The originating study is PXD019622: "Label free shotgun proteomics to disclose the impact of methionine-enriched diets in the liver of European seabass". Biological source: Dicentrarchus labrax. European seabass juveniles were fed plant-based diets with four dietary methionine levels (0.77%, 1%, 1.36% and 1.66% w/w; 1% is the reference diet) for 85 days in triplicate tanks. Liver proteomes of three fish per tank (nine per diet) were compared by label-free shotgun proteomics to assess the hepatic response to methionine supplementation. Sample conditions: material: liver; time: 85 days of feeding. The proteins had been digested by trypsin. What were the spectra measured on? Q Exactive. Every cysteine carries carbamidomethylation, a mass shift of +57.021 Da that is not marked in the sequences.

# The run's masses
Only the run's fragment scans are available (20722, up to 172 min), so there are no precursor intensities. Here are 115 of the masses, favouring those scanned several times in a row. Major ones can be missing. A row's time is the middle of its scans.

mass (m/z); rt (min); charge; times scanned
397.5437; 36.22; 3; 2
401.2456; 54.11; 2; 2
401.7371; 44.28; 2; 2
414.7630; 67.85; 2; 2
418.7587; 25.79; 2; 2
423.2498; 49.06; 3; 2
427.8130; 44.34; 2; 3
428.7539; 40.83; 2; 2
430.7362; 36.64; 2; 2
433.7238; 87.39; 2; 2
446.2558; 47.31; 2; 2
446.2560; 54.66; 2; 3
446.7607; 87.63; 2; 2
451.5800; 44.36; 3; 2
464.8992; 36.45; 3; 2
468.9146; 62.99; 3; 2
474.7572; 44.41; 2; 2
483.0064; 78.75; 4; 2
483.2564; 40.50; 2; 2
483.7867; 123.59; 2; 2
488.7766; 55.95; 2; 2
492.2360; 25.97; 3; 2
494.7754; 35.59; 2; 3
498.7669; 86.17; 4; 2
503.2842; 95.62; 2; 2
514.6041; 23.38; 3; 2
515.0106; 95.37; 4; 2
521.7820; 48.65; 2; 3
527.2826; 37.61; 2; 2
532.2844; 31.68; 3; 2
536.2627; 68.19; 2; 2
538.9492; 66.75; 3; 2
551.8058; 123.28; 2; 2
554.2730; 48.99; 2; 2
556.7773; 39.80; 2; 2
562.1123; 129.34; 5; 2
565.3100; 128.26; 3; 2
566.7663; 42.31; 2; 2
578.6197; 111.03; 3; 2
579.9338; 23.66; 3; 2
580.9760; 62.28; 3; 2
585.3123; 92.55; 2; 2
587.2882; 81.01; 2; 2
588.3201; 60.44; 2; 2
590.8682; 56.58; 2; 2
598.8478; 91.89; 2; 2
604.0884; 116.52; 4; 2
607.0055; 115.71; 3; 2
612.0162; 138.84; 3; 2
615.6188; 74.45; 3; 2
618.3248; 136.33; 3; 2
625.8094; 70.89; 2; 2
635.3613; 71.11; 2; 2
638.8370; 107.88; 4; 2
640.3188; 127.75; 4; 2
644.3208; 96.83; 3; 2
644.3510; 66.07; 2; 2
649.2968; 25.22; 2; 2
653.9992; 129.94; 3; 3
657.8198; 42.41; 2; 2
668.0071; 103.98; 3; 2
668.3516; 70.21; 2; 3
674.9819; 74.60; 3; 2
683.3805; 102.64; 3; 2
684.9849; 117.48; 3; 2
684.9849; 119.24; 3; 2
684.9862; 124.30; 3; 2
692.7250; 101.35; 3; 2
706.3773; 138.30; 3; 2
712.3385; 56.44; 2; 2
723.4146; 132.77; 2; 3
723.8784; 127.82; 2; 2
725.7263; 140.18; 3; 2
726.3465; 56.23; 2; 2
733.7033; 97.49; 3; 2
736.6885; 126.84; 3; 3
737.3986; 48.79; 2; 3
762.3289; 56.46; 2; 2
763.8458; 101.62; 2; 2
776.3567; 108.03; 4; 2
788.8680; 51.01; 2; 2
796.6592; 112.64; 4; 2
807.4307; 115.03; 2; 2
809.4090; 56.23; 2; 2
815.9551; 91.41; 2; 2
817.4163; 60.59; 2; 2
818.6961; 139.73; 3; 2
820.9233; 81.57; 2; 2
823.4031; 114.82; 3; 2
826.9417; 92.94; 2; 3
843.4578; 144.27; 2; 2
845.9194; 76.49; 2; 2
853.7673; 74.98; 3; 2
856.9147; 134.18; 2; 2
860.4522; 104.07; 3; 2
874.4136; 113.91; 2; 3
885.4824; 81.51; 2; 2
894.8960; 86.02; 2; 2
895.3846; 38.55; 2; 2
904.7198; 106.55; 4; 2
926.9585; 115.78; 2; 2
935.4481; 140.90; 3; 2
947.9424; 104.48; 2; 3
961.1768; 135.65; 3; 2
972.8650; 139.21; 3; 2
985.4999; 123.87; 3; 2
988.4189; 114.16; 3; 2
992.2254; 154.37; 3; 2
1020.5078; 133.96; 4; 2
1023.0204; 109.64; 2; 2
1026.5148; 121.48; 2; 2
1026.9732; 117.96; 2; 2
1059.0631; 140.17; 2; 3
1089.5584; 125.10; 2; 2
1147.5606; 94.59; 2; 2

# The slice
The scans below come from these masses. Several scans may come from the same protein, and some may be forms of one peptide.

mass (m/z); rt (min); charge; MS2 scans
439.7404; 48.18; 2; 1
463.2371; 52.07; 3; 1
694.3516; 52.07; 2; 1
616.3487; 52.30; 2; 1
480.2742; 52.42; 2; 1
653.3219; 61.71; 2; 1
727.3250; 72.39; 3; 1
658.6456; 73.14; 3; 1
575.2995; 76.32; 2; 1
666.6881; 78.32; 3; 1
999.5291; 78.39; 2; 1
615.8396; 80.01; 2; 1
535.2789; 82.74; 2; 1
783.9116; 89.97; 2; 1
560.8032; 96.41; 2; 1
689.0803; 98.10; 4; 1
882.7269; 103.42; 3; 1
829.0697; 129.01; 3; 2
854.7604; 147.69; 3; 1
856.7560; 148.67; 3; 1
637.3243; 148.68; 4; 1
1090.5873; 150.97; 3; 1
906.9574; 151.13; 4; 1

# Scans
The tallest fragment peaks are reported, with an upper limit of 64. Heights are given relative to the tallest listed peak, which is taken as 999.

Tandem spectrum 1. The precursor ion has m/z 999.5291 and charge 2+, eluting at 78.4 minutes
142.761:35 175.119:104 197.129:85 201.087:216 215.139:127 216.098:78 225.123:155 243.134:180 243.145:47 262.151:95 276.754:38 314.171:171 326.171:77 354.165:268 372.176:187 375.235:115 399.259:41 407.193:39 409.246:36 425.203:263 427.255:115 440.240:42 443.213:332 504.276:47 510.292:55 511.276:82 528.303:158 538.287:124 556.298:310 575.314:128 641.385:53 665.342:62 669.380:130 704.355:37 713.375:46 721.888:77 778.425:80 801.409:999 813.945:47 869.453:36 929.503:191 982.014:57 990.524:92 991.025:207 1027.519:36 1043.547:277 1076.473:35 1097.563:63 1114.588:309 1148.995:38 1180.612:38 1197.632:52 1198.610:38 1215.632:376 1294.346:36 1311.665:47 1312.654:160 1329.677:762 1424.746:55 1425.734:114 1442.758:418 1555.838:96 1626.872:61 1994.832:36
Candidate peptides: {"ELEALLNTANKPEAEISR": "very strong, 99%"}
From: UTP--glucose-1-phosphate uridylyltransferase (LOC127355046, A0A8P4GLJ1)
Fragment matches:
175.119,y1
262.151,y2
375.235,y3
504.276,y4
575.314,y5
704.355,y6
801.409,y7
929.503,y8
1043.547,y9
1114.588,y10
1215.632,y11
1329.677,y12
665.342,y12^2
1442.758,y13
721.888,y13^2
1555.838,y14
778.425,y14^2
1626.872,y15
813.945,y15^2
243.134,b2
372.176,b3
443.213,b4
556.298,b5
669.380,b6
1097.563,y10-NH3
1198.610,y11-NH3
1311.665,y12-H2O
1312.654,y12-NH3
1424.746,y13-H2O
1425.734,y13-NH3
713.375,y13-NH3^2
869.453,y16-H2O^2
225.123,b2-H2O
354.165,b3-H2O
425.203,b4-H2O
538.287,b5-H2O
1180.612,b11-NH3
215.139,a2
528.303,a5
641.385,a6
990.524,precursor-H2O^2
201.087,EA internal
216.098,NT internal
243.145,NK internal
314.171,LEA internal
427.255,LEAL internal
991.025,precursor-H2O^2 M+1

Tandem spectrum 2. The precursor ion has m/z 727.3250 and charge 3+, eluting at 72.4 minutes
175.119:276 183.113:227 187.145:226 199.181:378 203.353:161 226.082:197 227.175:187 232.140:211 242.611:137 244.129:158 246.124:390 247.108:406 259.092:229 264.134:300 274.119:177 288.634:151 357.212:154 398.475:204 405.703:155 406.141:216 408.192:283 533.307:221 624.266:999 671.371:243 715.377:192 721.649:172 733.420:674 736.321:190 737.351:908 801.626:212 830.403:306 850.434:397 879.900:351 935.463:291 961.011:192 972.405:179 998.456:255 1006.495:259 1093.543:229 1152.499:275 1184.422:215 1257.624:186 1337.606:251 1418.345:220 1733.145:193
Candidate peptides: {"QYMEEENYDKIISECTK": "strong, 90%"}
From: Mitochondrial import receptor subunit TOM70 (A0A8C4GQS6)
Fragment matches:
408.192,y3
624.266,y5
737.351,y6
850.434,y7
274.119,b2-H2O
406.141,b3-NH3
1184.422,b9-H2O
264.134,a2
721.649,precursor-NH3^3
357.212,DKI internal

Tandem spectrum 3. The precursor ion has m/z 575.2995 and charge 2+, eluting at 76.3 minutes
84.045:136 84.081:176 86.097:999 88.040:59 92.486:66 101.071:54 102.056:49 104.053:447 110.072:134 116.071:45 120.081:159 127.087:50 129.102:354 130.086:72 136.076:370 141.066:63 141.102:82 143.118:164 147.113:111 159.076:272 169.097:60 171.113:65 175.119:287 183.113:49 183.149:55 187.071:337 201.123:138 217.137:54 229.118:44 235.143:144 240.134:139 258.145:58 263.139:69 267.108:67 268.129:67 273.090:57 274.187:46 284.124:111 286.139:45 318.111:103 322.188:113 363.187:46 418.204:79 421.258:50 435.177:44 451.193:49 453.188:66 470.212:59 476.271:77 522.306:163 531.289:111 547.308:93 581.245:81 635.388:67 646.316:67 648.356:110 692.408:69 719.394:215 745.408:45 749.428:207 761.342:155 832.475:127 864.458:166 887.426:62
Candidate peptides: {"EGVDGGLTFVR": "very strong, 99%"}
From: Sorting nexin-17 (snx17, A0A8C4EUJ5)
Fragment matches:
175.119,y1
274.187,y2
421.258,y3
522.306,y4
635.388,y5
692.408,y6
749.428,y7
864.458,y8
187.071,b2
286.139,b3
268.129,b3-H2O
102.056,a1
159.076,a2
258.145,a3
84.045,E-H2O immonium
86.097,L/I immonium
88.040,D immonium
120.081,F immonium

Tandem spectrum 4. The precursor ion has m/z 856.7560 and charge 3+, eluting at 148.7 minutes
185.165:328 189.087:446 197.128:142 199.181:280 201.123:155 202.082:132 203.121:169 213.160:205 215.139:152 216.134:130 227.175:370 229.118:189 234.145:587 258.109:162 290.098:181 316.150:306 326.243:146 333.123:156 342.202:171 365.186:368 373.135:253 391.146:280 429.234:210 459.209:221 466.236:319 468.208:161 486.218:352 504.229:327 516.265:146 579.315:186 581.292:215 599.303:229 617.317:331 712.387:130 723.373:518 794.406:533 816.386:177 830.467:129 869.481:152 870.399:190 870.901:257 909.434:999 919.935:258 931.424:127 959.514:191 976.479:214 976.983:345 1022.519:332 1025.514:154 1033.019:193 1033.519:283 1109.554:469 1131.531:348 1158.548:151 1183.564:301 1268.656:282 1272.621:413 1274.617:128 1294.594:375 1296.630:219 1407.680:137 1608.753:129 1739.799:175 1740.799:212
Candidate peptides: unassigned

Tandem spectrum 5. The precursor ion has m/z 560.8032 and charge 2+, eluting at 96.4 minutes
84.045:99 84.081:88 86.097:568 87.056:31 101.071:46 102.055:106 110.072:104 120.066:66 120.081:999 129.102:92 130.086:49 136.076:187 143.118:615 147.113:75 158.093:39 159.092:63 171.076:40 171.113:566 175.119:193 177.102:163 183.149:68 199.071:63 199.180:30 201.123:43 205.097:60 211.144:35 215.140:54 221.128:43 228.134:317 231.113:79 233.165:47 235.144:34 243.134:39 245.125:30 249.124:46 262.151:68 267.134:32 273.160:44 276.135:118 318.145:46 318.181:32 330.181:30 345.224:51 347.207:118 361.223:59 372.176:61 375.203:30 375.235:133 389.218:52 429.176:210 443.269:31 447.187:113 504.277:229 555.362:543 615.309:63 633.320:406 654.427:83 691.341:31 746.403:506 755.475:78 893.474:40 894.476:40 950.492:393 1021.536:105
Candidate peptides: {"VAGFLEELSR": "very strong, 99%"}
From: Thimet oligopeptidase (thop1, A0A8C4EC02)
Fragment matches:
175.119,y1
262.151,y2
375.235,y3
504.277,y4
633.320,y5
746.403,y6
893.474,y7
950.492,y8
1021.536,y9
171.113,b2
228.134,b3
375.203,b4
158.093,y1-NH3
245.125,y2-NH3
615.309,y5-H2O
143.118,a2
347.207,a4
177.102,GF-CO internal
201.123,LS internal
205.097,GF internal
215.140,LE-CO internal
243.134,LE internal
276.135,AGF internal
318.181,GFL internal
372.176,LEE internal
389.218,AGFL internal
84.045,E-H2O immonium
86.097,L/I immonium
102.055,E immonium
120.081,F immonium
894.476,y7 M+1

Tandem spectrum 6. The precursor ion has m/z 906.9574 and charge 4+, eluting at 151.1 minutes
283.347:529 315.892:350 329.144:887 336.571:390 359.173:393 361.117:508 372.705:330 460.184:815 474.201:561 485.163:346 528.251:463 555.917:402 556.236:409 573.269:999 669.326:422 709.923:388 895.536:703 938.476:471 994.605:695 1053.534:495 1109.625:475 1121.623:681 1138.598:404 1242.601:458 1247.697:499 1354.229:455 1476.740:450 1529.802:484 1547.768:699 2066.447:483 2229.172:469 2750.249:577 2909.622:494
Candidate peptides: {"VDNMIIPSEGFFGISAATGGLADDHDVLSFLLFR": "strong, 90%"}
From: Lectin, mannose-binding, 1 (lman1, A0A8C4H2J1)
Fragment matches:
895.536,y7
994.605,y8
1109.625,y9
1476.740,y12
1547.768,y13
938.476,y17^2
329.144,b3
460.184,b4
573.269,b5
556.236,b5-NH3
669.326,b6-NH3
359.173,NMI internal
361.117,DNM internal
474.201,DNMI internal

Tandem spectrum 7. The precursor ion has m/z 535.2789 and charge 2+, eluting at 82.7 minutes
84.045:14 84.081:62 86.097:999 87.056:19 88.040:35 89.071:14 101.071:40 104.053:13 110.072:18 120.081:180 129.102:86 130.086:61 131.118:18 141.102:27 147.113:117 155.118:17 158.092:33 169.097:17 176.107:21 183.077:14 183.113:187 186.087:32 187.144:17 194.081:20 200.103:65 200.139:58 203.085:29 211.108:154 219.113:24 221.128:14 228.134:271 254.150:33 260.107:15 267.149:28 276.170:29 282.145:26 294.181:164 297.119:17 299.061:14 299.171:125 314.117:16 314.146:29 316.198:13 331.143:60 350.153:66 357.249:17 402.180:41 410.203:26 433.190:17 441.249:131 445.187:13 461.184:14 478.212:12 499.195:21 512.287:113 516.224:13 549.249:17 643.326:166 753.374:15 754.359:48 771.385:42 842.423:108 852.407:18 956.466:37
Candidate peptides: {"LNAQMAFFK": "very strong, 99%"}
From: Sterol carrier protein 2 (scp2a, A0A8P4KG57)
Fragment matches:
147.113,y1
294.181,y2
441.249,y3
512.287,y4
643.326,y5
771.385,y6
842.423,y7
956.466,y8
228.134,b2
299.171,b3
129.102,y1-H2O
130.086,y1-NH3
276.170,y2-H2O
754.359,y6-NH3
211.108,b2-NH3
282.145,b3-NH3
410.203,b4-NH3
200.139,a2
158.092,NA-CO internal
186.087,NA internal
200.103,AQ internal
203.085,MA internal
219.113,AF internal
260.107,QM internal
314.146,NAQ internal
331.143,AQM internal
350.153,MAF internal
402.180,AQMA internal
445.187,NAQM internal
478.212,QMAF internal
84.045,Q-NH3 immonium
84.081,K-NH3 immonium
86.097,L/I immonium
87.056,N immonium
101.071,Q immonium
104.053,M immonium
120.081,F immonium

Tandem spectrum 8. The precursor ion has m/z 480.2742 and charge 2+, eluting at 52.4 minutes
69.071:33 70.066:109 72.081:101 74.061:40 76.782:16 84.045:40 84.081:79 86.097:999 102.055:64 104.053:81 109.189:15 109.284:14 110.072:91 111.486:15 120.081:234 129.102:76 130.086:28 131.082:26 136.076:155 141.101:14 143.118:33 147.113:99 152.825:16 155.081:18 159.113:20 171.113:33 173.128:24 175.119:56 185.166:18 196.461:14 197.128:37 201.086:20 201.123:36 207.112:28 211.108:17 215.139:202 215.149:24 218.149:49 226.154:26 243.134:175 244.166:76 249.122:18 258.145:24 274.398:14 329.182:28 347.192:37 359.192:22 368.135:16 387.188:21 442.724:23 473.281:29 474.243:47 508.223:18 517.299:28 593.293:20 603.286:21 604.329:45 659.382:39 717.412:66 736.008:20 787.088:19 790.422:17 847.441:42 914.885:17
Candidate peptides: {"IEISGIEAK": "very strong, 99%"}
From: Putative monooxygenase p33MONOX (kiaa1191, A0A8C4F1X6)
Fragment matches:
147.113,y1
218.149,y2
347.192,y3
517.299,y5
604.329,y6
717.412,y7
243.134,b2
129.102,y1-H2O
130.086,y1-NH3
201.123,y2-NH3
329.182,y3-H2O
215.139,a2
143.118,GI-CO internal
171.113,GI internal
201.086,EA internal
258.145,ISG internal
387.188,EISG internal
84.045,E-H2O immonium
84.081,K-NH3 immonium
86.097,L/I immonium
102.055,E immonium

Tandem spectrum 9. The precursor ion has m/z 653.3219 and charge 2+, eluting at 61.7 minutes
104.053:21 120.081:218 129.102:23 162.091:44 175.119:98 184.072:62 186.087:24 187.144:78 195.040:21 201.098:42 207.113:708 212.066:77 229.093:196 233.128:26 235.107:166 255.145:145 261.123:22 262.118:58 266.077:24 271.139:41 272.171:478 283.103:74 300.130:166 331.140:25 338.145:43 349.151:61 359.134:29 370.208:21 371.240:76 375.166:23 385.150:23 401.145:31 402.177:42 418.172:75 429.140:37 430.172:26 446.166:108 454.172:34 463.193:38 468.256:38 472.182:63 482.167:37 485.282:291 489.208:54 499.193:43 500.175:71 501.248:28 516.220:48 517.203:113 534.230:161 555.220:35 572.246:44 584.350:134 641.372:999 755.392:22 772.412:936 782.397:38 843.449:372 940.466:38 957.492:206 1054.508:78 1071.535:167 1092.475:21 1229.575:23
Candidate peptides: {"SFNNAMGVNVPR": "very strong, 99%"}
From: UTP--glucose-1-phosphate uridylyltransferase (LOC127355046, A0A8P4GLJ1)
Fragment matches:
175.119,y1
272.171,y2
371.240,y3
485.282,y4
584.350,y5
641.372,y6
772.412,y7
843.449,y8
957.492,y9
1071.535,y10
235.107,b2
349.151,b3
463.193,b4
534.230,b5
255.145,y2-NH3
468.256,y4-NH3
755.392,y7-NH3
940.466,y9-NH3
1054.508,y10-NH3
331.140,b3-H2O
446.166,b4-NH3
516.220,b5-H2O
517.203,b5-NH3
207.113,a2
186.087,NA internal
201.098,NN-CO internal
229.093,NN internal
262.118,FN internal
271.139,GVN internal
300.130,NNA internal
370.208,GVNV internal
402.177,MGVN internal
104.053,M immonium
120.081,F immonium

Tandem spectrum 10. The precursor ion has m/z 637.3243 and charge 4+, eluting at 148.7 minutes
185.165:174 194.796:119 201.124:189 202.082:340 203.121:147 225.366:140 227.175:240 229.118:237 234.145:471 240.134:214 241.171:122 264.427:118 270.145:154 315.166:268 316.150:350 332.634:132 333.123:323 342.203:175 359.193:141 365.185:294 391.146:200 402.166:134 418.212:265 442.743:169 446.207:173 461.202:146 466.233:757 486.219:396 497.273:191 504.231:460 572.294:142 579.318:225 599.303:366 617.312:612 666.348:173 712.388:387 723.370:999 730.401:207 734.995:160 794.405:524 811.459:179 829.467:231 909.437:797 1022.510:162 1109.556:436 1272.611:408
Candidate peptides: {"TSSDLLLVMSNLYSLDAGSLTMSK": "very strong, 99%"}
From: UTP--glucose-1-phosphate uridylyltransferase (LOC127355046, A0A8P4GLJ1)
Fragment matches:
234.145,y2
365.185,y3
466.233,y4
579.318,y5
666.348,y6
723.370,y7
794.405,y8
909.437,y9
1022.510,y10
1109.556,y11
1272.611,y12
391.146,b4
504.231,b5
617.312,b6
730.401,b7
829.467,b8
486.219,b5-H2O
599.303,b6-H2O
712.388,b7-H2O
811.459,b8-H2O
201.124,SL internal
202.082,SN internal
227.175,LL internal
229.118,DL internal
315.166,SNL internal
316.150,SDL internal
333.123,MSN internal
342.203,DLL internal
359.193,GSLT internal
446.207,MSNL internal

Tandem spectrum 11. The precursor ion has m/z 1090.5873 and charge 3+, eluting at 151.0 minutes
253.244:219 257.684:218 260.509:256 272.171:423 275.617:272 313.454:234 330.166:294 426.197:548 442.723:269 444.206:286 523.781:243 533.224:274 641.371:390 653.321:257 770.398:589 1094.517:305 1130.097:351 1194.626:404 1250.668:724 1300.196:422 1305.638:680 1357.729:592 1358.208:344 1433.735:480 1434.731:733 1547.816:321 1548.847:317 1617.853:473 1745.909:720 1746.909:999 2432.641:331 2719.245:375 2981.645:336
Candidate peptides: {"TLDGGLNVIQLETAVGAAIKSFNNAMGVNVPR": "strong, 90%"}
From: UTP--glucose-1-phosphate uridylyltransferase (LOC127355046, A0A8P4GLJ1)
Fragment matches:
272.171,y2
641.371,y6
1305.638,y12
653.321,y12^2
1433.735,y13
1617.853,y15
1745.909,y17
1130.097,y22^2
1250.668,y24^2
1300.196,y25^2
330.166,b3
444.206,b5
770.398,b8
426.197,b5-H2O
1434.731,y13 M+1
1746.909,y17 M+1

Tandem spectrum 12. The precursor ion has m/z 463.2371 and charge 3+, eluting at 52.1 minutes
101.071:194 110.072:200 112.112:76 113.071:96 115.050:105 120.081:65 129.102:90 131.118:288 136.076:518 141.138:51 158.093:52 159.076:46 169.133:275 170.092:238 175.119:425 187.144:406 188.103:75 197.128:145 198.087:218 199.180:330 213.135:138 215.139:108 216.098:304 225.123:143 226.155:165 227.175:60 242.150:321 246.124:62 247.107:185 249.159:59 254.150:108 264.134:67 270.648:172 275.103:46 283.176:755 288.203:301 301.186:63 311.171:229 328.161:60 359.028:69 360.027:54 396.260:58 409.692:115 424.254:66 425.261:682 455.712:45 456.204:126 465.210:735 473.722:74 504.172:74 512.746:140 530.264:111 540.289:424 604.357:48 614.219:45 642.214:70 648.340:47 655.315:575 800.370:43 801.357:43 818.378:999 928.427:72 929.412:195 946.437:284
Candidate peptides: {"GGTLIQYDDHLR": "very strong, 99%"}
From: UTP--glucose-1-phosphate uridylyltransferase (LOC127355046, A0A8P4GLJ1)
Fragment matches:
175.119,y1
288.203,y2
425.261,y3
213.135,y3^2
540.289,y4
270.648,y4^2
655.315,y5
328.161,y5^2
818.378,y6
409.692,y6^2
946.437,y7
473.722,y7^2
530.264,y8^2
115.050,b2
216.098,b3
158.093,y1-NH3
800.370,y6-H2O
801.357,y6-NH3
928.427,y7-H2O
929.412,y7-NH3
465.210,y7-NH3^2
198.087,b3-H2O
311.171,b4-H2O
424.254,b5-H2O
188.103,a3
159.076,GT internal
187.144,TL-CO internal
197.128,TL-H2O internal
199.180,LI-CO internal
215.139,TL internal
227.175,LI internal
242.150,IQ internal
101.071,Q immonium
110.072,H immonium
136.076,Y immonium

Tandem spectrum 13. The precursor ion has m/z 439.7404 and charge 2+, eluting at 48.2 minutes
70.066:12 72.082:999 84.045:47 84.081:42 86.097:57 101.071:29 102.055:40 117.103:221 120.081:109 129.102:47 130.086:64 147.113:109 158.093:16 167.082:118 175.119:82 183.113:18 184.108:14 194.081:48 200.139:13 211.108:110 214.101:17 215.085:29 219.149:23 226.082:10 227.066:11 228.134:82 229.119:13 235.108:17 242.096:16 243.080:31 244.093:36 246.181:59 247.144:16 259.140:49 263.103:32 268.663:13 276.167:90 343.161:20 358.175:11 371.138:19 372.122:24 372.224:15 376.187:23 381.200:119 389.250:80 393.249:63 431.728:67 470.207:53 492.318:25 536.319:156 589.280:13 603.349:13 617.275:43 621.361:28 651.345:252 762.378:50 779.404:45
Candidate peptides: {"VQDFLTR": "very strong, 99%"}
From: UTP--glucose-1-phosphate uridylyltransferase (LOC127355046, A0A8P4GLJ1)
Fragment matches:
175.119,y1
276.167,y2
389.250,y3
536.319,y4
268.663,y4^2
651.345,y5
779.404,y6
228.134,b2
343.161,b3
158.093,y1-NH3
259.140,y2-NH3
372.224,y3-NH3
762.378,y6-NH3
381.200,y6-H2O^2
211.108,b2-NH3
200.139,a2
235.108,DF-CO internal
244.093,QD internal
263.103,DF internal
376.187,DFL internal
72.082,V immonium
84.045,Q-NH3 immonium
86.097,L/I immonium
101.071,Q immonium
120.081,F immonium

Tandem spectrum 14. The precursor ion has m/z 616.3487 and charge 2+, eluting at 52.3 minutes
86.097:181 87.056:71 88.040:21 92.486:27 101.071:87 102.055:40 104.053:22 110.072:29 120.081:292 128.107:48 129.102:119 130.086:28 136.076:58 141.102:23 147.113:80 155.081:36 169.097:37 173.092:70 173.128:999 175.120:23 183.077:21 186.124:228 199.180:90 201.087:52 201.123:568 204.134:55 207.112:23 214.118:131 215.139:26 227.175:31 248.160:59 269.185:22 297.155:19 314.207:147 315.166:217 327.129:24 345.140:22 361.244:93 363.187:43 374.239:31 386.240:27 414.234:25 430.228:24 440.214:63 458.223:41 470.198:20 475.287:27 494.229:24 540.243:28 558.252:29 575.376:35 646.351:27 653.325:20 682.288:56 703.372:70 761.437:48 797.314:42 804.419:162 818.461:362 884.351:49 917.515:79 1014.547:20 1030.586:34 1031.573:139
Candidate peptides: {"TVNVGGETIITK": "very strong, 99%"}
From: Urokinase plasminogen activator surface receptor (LOC127366580, A0A8C4DPT5)
Fragment matches:
147.113,y1
248.160,y2
361.244,y3
575.376,y5
761.437,y7
818.461,y8
1031.573,y10
201.123,b2
315.166,b3
414.234,b4
129.102,y1-H2O
130.086,y1-NH3
1014.547,y10-NH3
297.155,b3-H2O
173.128,a2
386.240,a4
186.124,VN-CO internal
199.180,II-CO internal
214.118,VN internal
215.139,TI internal
227.175,II internal
345.140,GGET internal
86.097,L/I immonium
87.056,N immonium
102.055,E immonium

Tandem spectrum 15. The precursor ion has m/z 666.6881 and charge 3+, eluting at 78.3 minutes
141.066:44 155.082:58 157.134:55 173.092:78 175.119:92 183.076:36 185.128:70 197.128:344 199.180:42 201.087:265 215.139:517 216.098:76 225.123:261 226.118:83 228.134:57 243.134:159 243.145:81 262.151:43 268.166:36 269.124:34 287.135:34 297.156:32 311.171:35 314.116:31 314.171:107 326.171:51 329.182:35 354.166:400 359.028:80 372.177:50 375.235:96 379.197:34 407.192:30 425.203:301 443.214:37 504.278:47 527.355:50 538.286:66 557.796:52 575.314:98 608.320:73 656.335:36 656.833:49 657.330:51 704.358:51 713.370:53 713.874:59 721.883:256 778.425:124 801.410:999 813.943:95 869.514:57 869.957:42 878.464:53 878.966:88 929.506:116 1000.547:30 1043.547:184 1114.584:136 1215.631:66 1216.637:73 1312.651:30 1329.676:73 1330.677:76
Same neutral mass as scan 1, at another charge and at about the same time. The peaks in common include that scan's y8, y9, y10, y11, y12, y13^2, y14^2 and y15^2.
Candidate peptides: {"ELEALLNTANKPEAEISR": "very strong, 99%"}
From: UTP--glucose-1-phosphate uridylyltransferase (LOC127355046, A0A8P4GLJ1)
Fragment matches:
175.119,y1
262.151,y2
375.235,y3
504.278,y4
575.314,y5
704.358,y6
801.410,y7
929.506,y8
1043.547,y9
1114.584,y10
557.796,y10^2
1215.631,y11
608.320,y11^2
1329.676,y12
721.883,y13^2
778.425,y14^2
813.943,y15^2
878.464,y16^2
243.134,b2
372.177,b3
443.214,b4
1312.651,y12-NH3
656.335,y12-H2O^2
656.833,y12-NH3^2
713.370,y13-NH3^2
869.957,y16-NH3^2
225.123,b2-H2O
354.166,b3-H2O
425.203,b4-H2O
538.286,b5-H2O
215.139,a2
155.082,TA-H2O internal
157.134,AL-CO internal
173.092,TA internal
183.076,EA-H2O internal
185.128,AL internal
201.087,EA internal
216.098,NT internal
228.134,LN internal
243.145,NK internal
269.124,NTA-H2O internal
287.135,NTA internal
311.171,LNT-H2O internal
314.171,LEA internal
329.182,LNT internal
657.330,y12-NH3^2 M+1
713.874,y13-NH3^2 M+1
878.966,y16^2 M+1
1216.637,y11 M+1
1330.677,y12 M+1

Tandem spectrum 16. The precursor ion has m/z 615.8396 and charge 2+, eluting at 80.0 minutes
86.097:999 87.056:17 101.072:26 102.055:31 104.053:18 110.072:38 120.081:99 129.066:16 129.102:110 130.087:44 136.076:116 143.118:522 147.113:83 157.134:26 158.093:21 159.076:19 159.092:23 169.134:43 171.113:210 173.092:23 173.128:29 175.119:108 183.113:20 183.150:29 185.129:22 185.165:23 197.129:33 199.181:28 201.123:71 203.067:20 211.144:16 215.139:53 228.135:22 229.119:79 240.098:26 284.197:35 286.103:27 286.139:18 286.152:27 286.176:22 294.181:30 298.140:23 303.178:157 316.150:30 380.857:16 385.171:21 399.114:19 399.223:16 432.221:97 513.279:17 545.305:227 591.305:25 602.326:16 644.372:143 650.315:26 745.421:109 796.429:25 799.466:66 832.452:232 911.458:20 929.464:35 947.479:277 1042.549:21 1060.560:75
Candidate peptides: {"GIIDSTVLEQR": "very strong, 99%"}
From: Calcium-transporting ATPase (atp2b1a, A0A8C4IC83)
Fragment matches:
175.119,y1
303.178,y2
432.221,y3
545.305,y4
644.372,y5
745.421,y6
832.452,y7
947.479,y8
1060.560,y9
171.113,b2
284.197,b3
399.223,b4
158.093,y1-NH3
286.152,y2-NH3
929.464,y8-H2O
1042.549,y9-H2O
143.118,a2
173.128,TV-CO internal
183.113,TV-H2O internal
201.123,TV internal
203.067,DS internal
229.119,ID internal
298.140,IDS-H2O internal
316.150,IDS internal
86.097,L/I immonium
101.072,Q immonium
102.055,E immonium

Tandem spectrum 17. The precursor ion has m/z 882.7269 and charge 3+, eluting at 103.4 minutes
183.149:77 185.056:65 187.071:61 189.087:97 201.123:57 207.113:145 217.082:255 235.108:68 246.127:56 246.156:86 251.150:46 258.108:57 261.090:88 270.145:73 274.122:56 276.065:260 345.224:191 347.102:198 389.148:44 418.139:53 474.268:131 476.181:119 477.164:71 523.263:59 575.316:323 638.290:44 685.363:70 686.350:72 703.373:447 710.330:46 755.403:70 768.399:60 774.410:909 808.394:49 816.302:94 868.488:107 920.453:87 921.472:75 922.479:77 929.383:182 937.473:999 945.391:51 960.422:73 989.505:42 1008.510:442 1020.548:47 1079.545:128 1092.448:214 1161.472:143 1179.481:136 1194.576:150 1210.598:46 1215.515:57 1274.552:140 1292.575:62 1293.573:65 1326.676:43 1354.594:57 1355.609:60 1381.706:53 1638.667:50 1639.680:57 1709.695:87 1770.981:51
Candidate peptides: {"SEMEMAHLYSLCDAAYAQTEVAR": "very strong, 99%"}
From: Mitochondrial import receptor subunit TOM70 (A0A8C4GQS6)
Fragment matches:
246.156,y2
345.224,y3
474.268,y4
575.316,y5
703.373,y6
774.410,y7
937.473,y8
1008.510,y9
1079.545,y10
1194.576,y11
1354.594,y12
217.082,b2
477.164,b4
816.302,b7
929.383,b8
1092.448,b9
1179.481,b10
1292.575,b11
1638.667,b14
1709.695,b15
685.363,y6-H2O
686.350,y6-NH3
920.453,y8-NH3
1161.472,b10-H2O
1274.552,b11-H2O
189.087,a2
187.071,DA internal
201.123,SL internal
207.113,AY-CO internal
235.108,AY internal
246.127,LC-CO internal
251.150,HL internal
258.108,DAA internal
261.090,EM internal
274.122,LC internal
276.065,CD internal
347.102,CDA internal
389.148,LCD internal
418.139,CDAA internal
476.181,SLCD internal
1293.573,b11 M+1
1355.609,y12 M+1
1639.680,b14 M+1

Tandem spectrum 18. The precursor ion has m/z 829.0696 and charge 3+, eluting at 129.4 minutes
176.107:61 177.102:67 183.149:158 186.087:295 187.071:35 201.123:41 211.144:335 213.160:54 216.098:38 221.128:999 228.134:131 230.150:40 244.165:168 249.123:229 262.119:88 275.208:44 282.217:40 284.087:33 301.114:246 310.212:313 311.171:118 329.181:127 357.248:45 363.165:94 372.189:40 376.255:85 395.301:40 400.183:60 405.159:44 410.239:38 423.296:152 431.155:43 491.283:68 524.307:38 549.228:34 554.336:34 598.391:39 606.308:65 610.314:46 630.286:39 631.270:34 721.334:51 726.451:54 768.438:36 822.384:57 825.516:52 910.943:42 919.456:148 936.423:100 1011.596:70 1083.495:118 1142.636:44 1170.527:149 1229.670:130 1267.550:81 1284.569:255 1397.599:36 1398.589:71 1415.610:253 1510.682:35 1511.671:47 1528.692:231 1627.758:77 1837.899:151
Candidate peptides: {"TFNADVPLVLMNSFNTDDDTKK": "very strong, 99%"}
From: UTP--glucose-1-phosphate uridylyltransferase (LOC127355046, A0A8P4GLJ1)
Fragment matches:
275.208,y2
376.255,y3
491.283,y4
606.308,y5
721.334,y6
822.384,y7
936.423,y8
1083.495,y9
1170.527,y10
1284.569,y11
1415.610,y12
1528.692,y13
1627.758,y14
1837.899,y16
919.456,y16^2
249.123,b2
363.165,b3
549.228,b5
1267.550,y11-NH3
1397.599,y12-H2O
1398.589,y12-NH3
1510.682,y13-H2O
1511.671,y13-NH3
910.943,y16-NH3^2
630.286,b6-H2O
631.270,b6-NH3
221.128,a2
183.149,PL-CO internal
186.087,NA internal
187.071,AD internal
211.144,PL internal
213.160,LV internal
216.098,NT internal
230.150,TK internal
262.119,FN internal
301.114,NAD internal
310.212,VPL internal
400.183,NADV internal
423.296,PLVL internal
554.336,PLVLM internal

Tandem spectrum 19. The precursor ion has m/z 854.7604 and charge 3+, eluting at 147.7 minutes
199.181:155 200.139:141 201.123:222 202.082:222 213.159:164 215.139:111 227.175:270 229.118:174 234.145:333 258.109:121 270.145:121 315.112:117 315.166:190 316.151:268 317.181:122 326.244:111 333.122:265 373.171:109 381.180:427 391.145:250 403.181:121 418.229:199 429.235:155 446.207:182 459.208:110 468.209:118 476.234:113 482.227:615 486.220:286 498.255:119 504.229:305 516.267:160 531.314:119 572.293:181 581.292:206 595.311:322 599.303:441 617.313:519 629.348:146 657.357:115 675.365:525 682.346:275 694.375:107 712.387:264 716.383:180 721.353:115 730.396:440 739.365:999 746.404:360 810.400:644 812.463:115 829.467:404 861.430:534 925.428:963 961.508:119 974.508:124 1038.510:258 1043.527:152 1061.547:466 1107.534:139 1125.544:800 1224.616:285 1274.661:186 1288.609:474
Against scan 10, this peptide measures about 15.99 Da heavier. Shared peaks include scan 10's b4, b5, b6, b7, b8 and y2. Moved by the same mass: that scan's y3 to 381.180, y4 to 482.227, y5 to 595.311, y6 to 682.346, y7 to 739.365.
Candidate peptides: {"TSSDLLLVMSNLYSLDAGSLTM(ox)SK": "very strong, 99%"}
From: UTP--glucose-1-phosphate uridylyltransferase (LOC127355046, A0A8P4GLJ1)
Fragment matches:
234.145,y2
381.180,y3
482.227,y4
595.311,y5
682.346,y6
739.365,y7
810.400,y8
925.428,y9
1038.510,y10
1125.544,y11
1288.609,y12
391.145,b4
504.229,b5
617.313,b6
730.396,b7
829.467,b8
1274.661,b12
317.181,y3-CH4SO
418.229,y4-CH4SO
531.314,y5-CH4SO
675.365,y7-CH4SO
721.353,y7-H2O
746.404,y8-CH4SO
861.430,y9-CH4SO
974.508,y10-CH4SO
1061.547,y11-CH4SO
1107.534,y11-H2O
1224.616,y12-CH4SO
258.109,b3-H2O
486.220,b5-H2O
599.303,b6-H2O
712.387,b7-H2O
476.234,a5
199.181,LL-CO internal
201.123,SL internal
202.082,SN internal
213.159,LV internal
215.139,LT internal
227.175,LL internal
229.118,DL internal
315.112,MSN-H2O internal
315.166,SNL internal
316.151,SDL internal
326.244,LLV internal
333.122,MSN internal
403.181,SSDL internal
429.235,SDLL internal
446.207,MSNL internal

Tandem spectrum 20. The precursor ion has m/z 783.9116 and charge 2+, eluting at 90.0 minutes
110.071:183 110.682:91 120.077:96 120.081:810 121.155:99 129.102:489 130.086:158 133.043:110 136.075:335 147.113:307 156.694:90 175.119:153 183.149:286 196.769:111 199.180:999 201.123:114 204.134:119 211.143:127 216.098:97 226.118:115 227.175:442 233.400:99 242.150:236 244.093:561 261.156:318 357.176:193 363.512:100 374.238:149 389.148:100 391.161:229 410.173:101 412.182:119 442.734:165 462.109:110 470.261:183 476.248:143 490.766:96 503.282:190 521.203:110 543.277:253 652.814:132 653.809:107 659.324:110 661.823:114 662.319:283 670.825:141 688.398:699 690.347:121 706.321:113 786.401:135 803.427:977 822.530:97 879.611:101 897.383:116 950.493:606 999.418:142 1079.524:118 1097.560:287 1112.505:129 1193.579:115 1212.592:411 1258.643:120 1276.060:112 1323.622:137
Candidate peptides: {"SLNWGHRVQDLNK": "weak, 45%"}
From: thioredoxin-disulfide reductase (NADPH) (txnrd2.2, A0A8C4ICR0), if the peptide is right
Fragment matches:
147.113,y1
261.156,y2
374.238,y3
201.123,b2
950.493,b8
1193.579,b10
129.102,y1-H2O
130.086,y1-NH3
110.071,H immonium

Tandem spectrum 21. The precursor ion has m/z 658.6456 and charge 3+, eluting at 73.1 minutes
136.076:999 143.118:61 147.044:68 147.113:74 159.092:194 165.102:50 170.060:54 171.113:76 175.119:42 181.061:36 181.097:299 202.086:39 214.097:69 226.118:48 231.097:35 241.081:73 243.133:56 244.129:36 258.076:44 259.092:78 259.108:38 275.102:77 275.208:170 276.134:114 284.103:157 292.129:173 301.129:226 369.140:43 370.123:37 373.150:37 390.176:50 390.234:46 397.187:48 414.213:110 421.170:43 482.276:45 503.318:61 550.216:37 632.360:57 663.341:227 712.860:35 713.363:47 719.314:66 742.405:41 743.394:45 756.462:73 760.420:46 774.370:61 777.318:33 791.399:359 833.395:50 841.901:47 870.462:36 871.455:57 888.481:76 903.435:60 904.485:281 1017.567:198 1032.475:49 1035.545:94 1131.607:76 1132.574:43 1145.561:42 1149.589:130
Candidate peptides: {"YQEEFQNFQQELDKK": "very strong, 99%"}
From: Lectin, mannose-binding, 1 (lman1, A0A8C4H2J1)
Fragment matches:
147.113,y1
275.208,y2
390.234,y3
503.318,y4
632.360,y5
760.420,y6
888.481,y7
1035.545,y8
1149.589,y9
712.860,y11^2
841.901,y13^2
292.129,b2
421.170,b3
550.216,b4
742.405,y6-H2O
743.394,y6-NH3
870.462,y7-H2O
871.455,y7-NH3
833.395,y13-NH3^2
275.102,b2-NH3
390.176,FQN internal
136.076,Y immonium
713.363,y11^2 M+1

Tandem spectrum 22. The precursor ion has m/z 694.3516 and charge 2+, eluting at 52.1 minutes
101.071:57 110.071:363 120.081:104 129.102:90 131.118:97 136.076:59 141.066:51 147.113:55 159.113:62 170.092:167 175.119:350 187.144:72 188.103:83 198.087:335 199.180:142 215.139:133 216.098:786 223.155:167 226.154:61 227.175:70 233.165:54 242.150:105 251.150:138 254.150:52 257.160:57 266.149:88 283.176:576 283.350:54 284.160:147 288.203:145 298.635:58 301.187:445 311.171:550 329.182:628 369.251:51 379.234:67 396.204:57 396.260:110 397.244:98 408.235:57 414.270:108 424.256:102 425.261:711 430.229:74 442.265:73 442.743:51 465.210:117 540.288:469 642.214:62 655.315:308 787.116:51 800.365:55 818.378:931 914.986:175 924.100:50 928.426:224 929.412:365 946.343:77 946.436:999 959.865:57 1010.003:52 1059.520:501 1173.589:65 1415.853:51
The same neutral mass as scan 12, in a different charge state and at about the same time. Shared peaks include that scan's b3, y1, y2, y3, y4, y5, y6 and y7.
Candidate peptides: {"GGTLIQYDDHLR": "very strong, 99%"}
From: UTP--glucose-1-phosphate uridylyltransferase (LOC127355046, A0A8P4GLJ1)
Fragment matches:
175.119,y1
288.203,y2
425.261,y3
540.288,y4
655.315,y5
818.378,y6
946.436,y7
1059.520,y8
216.098,b3
329.182,b4
442.265,b5
408.235,y3-NH3
800.365,y6-H2O
928.426,y7-H2O
929.412,y7-NH3
465.210,y7-NH3^2
198.087,b3-H2O
311.171,b4-H2O
424.256,b5-H2O
188.103,a3
301.187,a4
414.270,a5
187.144,TL-CO internal
199.180,LI-CO internal
215.139,TL internal
223.155,HL-CO internal
227.175,LI internal
242.150,IQ internal
251.150,HL internal
101.071,Q immonium
110.071,H immonium
136.076,Y immonium

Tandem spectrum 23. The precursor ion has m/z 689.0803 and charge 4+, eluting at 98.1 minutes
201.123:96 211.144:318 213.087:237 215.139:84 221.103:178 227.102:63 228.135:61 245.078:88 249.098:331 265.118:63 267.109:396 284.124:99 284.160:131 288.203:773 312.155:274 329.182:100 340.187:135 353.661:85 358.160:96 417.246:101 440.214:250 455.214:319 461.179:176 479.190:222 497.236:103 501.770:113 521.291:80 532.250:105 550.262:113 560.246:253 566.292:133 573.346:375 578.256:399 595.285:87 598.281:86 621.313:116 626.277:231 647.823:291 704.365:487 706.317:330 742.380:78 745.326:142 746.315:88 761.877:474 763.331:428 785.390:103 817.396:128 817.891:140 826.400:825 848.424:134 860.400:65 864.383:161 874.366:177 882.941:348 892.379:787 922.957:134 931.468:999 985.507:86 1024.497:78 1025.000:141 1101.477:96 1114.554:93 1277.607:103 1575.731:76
Candidate peptides: {"EHPDVQGEPIEDLYETVNDREIR": "very strong, 99%"}
From: Lectin, mannose-binding, 1 (lman1, A0A8C4H2J1)
Fragment matches:
288.203,y2
417.246,y3
573.346,y4
501.770,y8^2
566.292,y9^2
647.823,y10^2
704.365,y11^2
761.877,y12^2
826.400,y13^2
882.941,y14^2
931.468,y15^2
621.313,y15^3
1024.497,y17^2
267.109,b2
479.190,b4
578.256,b5
706.317,b6
353.661,b6^2
763.331,b7
892.379,b8
860.400,b22^3
785.390,y6-NH3
985.507,y8-NH3
1114.554,y9-NH3
1277.607,y10-NH3
817.396,y13-H2O^2
817.891,y13-NH3^2
922.957,y15-NH3^2
249.098,b2-H2O
461.179,b4-H2O
560.246,b5-H2O
745.326,b7-H2O
746.315,b7-NH3
874.366,b8-H2O
550.262,a5
864.383,a8
201.123,TV internal
211.144,PI internal
213.087,PD internal
227.102,EP internal
228.135,VQ internal
245.078,ED internal
284.124,GEP internal
312.155,PDV internal
340.187,EPI internal
358.160,IED internal
440.214,PDVQ internal
455.214,PIED internal
497.236,PDVQG internal
626.277,PDVQGE internal
1025.000,y17^2 M+1

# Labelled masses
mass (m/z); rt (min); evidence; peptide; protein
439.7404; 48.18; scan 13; VQDFLTR; UTP--glucose-1-phosphate uridylyltransferase (A0A8P4GLJ1)
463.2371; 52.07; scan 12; GGTLIQYDDHLR; UTP--glucose-1-phosphate uridylyltransferase (A0A8P4GLJ1)
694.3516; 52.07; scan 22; GGTLIQYDDHLR; UTP--glucose-1-phosphate uridylyltransferase (A0A8P4GLJ1)
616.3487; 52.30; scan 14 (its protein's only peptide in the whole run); TVNVGGETIITK; Urokinase plasminogen activator surface receptor (A0A8C4DPT5) (rests on one peptide)
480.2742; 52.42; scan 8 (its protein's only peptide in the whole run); IEISGIEAK; Putative monooxygenase p33MONOX (A0A8C4F1X6) (rests on one peptide)
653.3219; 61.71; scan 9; SFNNAMGVNVPR; UTP--glucose-1-phosphate uridylyltransferase (A0A8P4GLJ1)
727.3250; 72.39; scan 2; QYMEEENYDKIISECTK; Mitochondrial import receptor subunit TOM70 (A0A8C4GQS6)
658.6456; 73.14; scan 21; YQEEFQNFQQELDKK; lman1
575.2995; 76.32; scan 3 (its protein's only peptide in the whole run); EGVDGGLTFVR; snx17 (rests on one peptide)
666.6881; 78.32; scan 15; ELEALLNTANKPEAEISR; UTP--glucose-1-phosphate uridylyltransferase (A0A8P4GLJ1)
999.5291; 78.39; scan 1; ELEALLNTANKPEAEISR; UTP--glucose-1-phosphate uridylyltransferase (A0A8P4GLJ1)
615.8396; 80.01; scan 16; GIIDSTVLEQR; atp2b1a
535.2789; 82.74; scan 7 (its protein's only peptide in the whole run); LNAQMAFFK; scp2a (rests on one peptide)
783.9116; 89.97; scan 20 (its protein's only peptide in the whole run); SLNWGHRVQDLNK (only a guess); txnrd2.2, if the peptide is right (rests on one peptide)
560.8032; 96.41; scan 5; VAGFLEELSR; thop1
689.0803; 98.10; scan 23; EHPDVQGEPIEDLYETVNDREIR; lman1
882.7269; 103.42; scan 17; SEMEMAHLYSLCDAAYAQTEVAR; Mitochondrial import receptor subunit TOM70 (A0A8C4GQS6)
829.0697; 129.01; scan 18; TFNADVPLVLMNSFNTDDDTKK; UTP--glucose-1-phosphate uridylyltransferase (A0A8P4GLJ1)
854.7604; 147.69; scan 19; TSSDLLLVMSNLYSLDAGSLTM(ox)SK; UTP--glucose-1-phosphate uridylyltransferase (A0A8P4GLJ1)
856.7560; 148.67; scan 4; unlabelled; -
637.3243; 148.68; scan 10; TSSDLLLVMSNLYSLDAGSLTMSK; UTP--glucose-1-phosphate uridylyltransferase (A0A8P4GLJ1)
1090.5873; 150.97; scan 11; TLDGGLNVIQLETAVGAAIKSFNNAMGVNVPR; UTP--glucose-1-phosphate uridylyltransferase (A0A8P4GLJ1)
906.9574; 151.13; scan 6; VDNMIIPSEGFFGISAATGGLADDHDVLSFLLFR; lman1

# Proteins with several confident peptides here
- Scans 1, 9, 10, 11, 12, 13, 15, 18, 19 and 22: 7 peptides of UTP--glucose-1-phosphate uridylyltransferase (LOC127355046, A0A8P4GLJ1). These scans cover residues 31-48, 148-169, 288-299, 354-385, 393-416 and 435-441 of its 504 residues.
- Scans 2 and 17: 2 peptides of Mitochondrial import receptor subunit TOM70 (A0A8C4GQS6). These scans cover residues 272-288 and 546-568 of its 577 residues.
- Scans 6, 21 and 23: 3 peptides of Lectin, mannose-binding, 1 (lman1, A0A8C4H2J1). These scans cover residues 235-268, 285-299 and 306-328 of its 527 residues.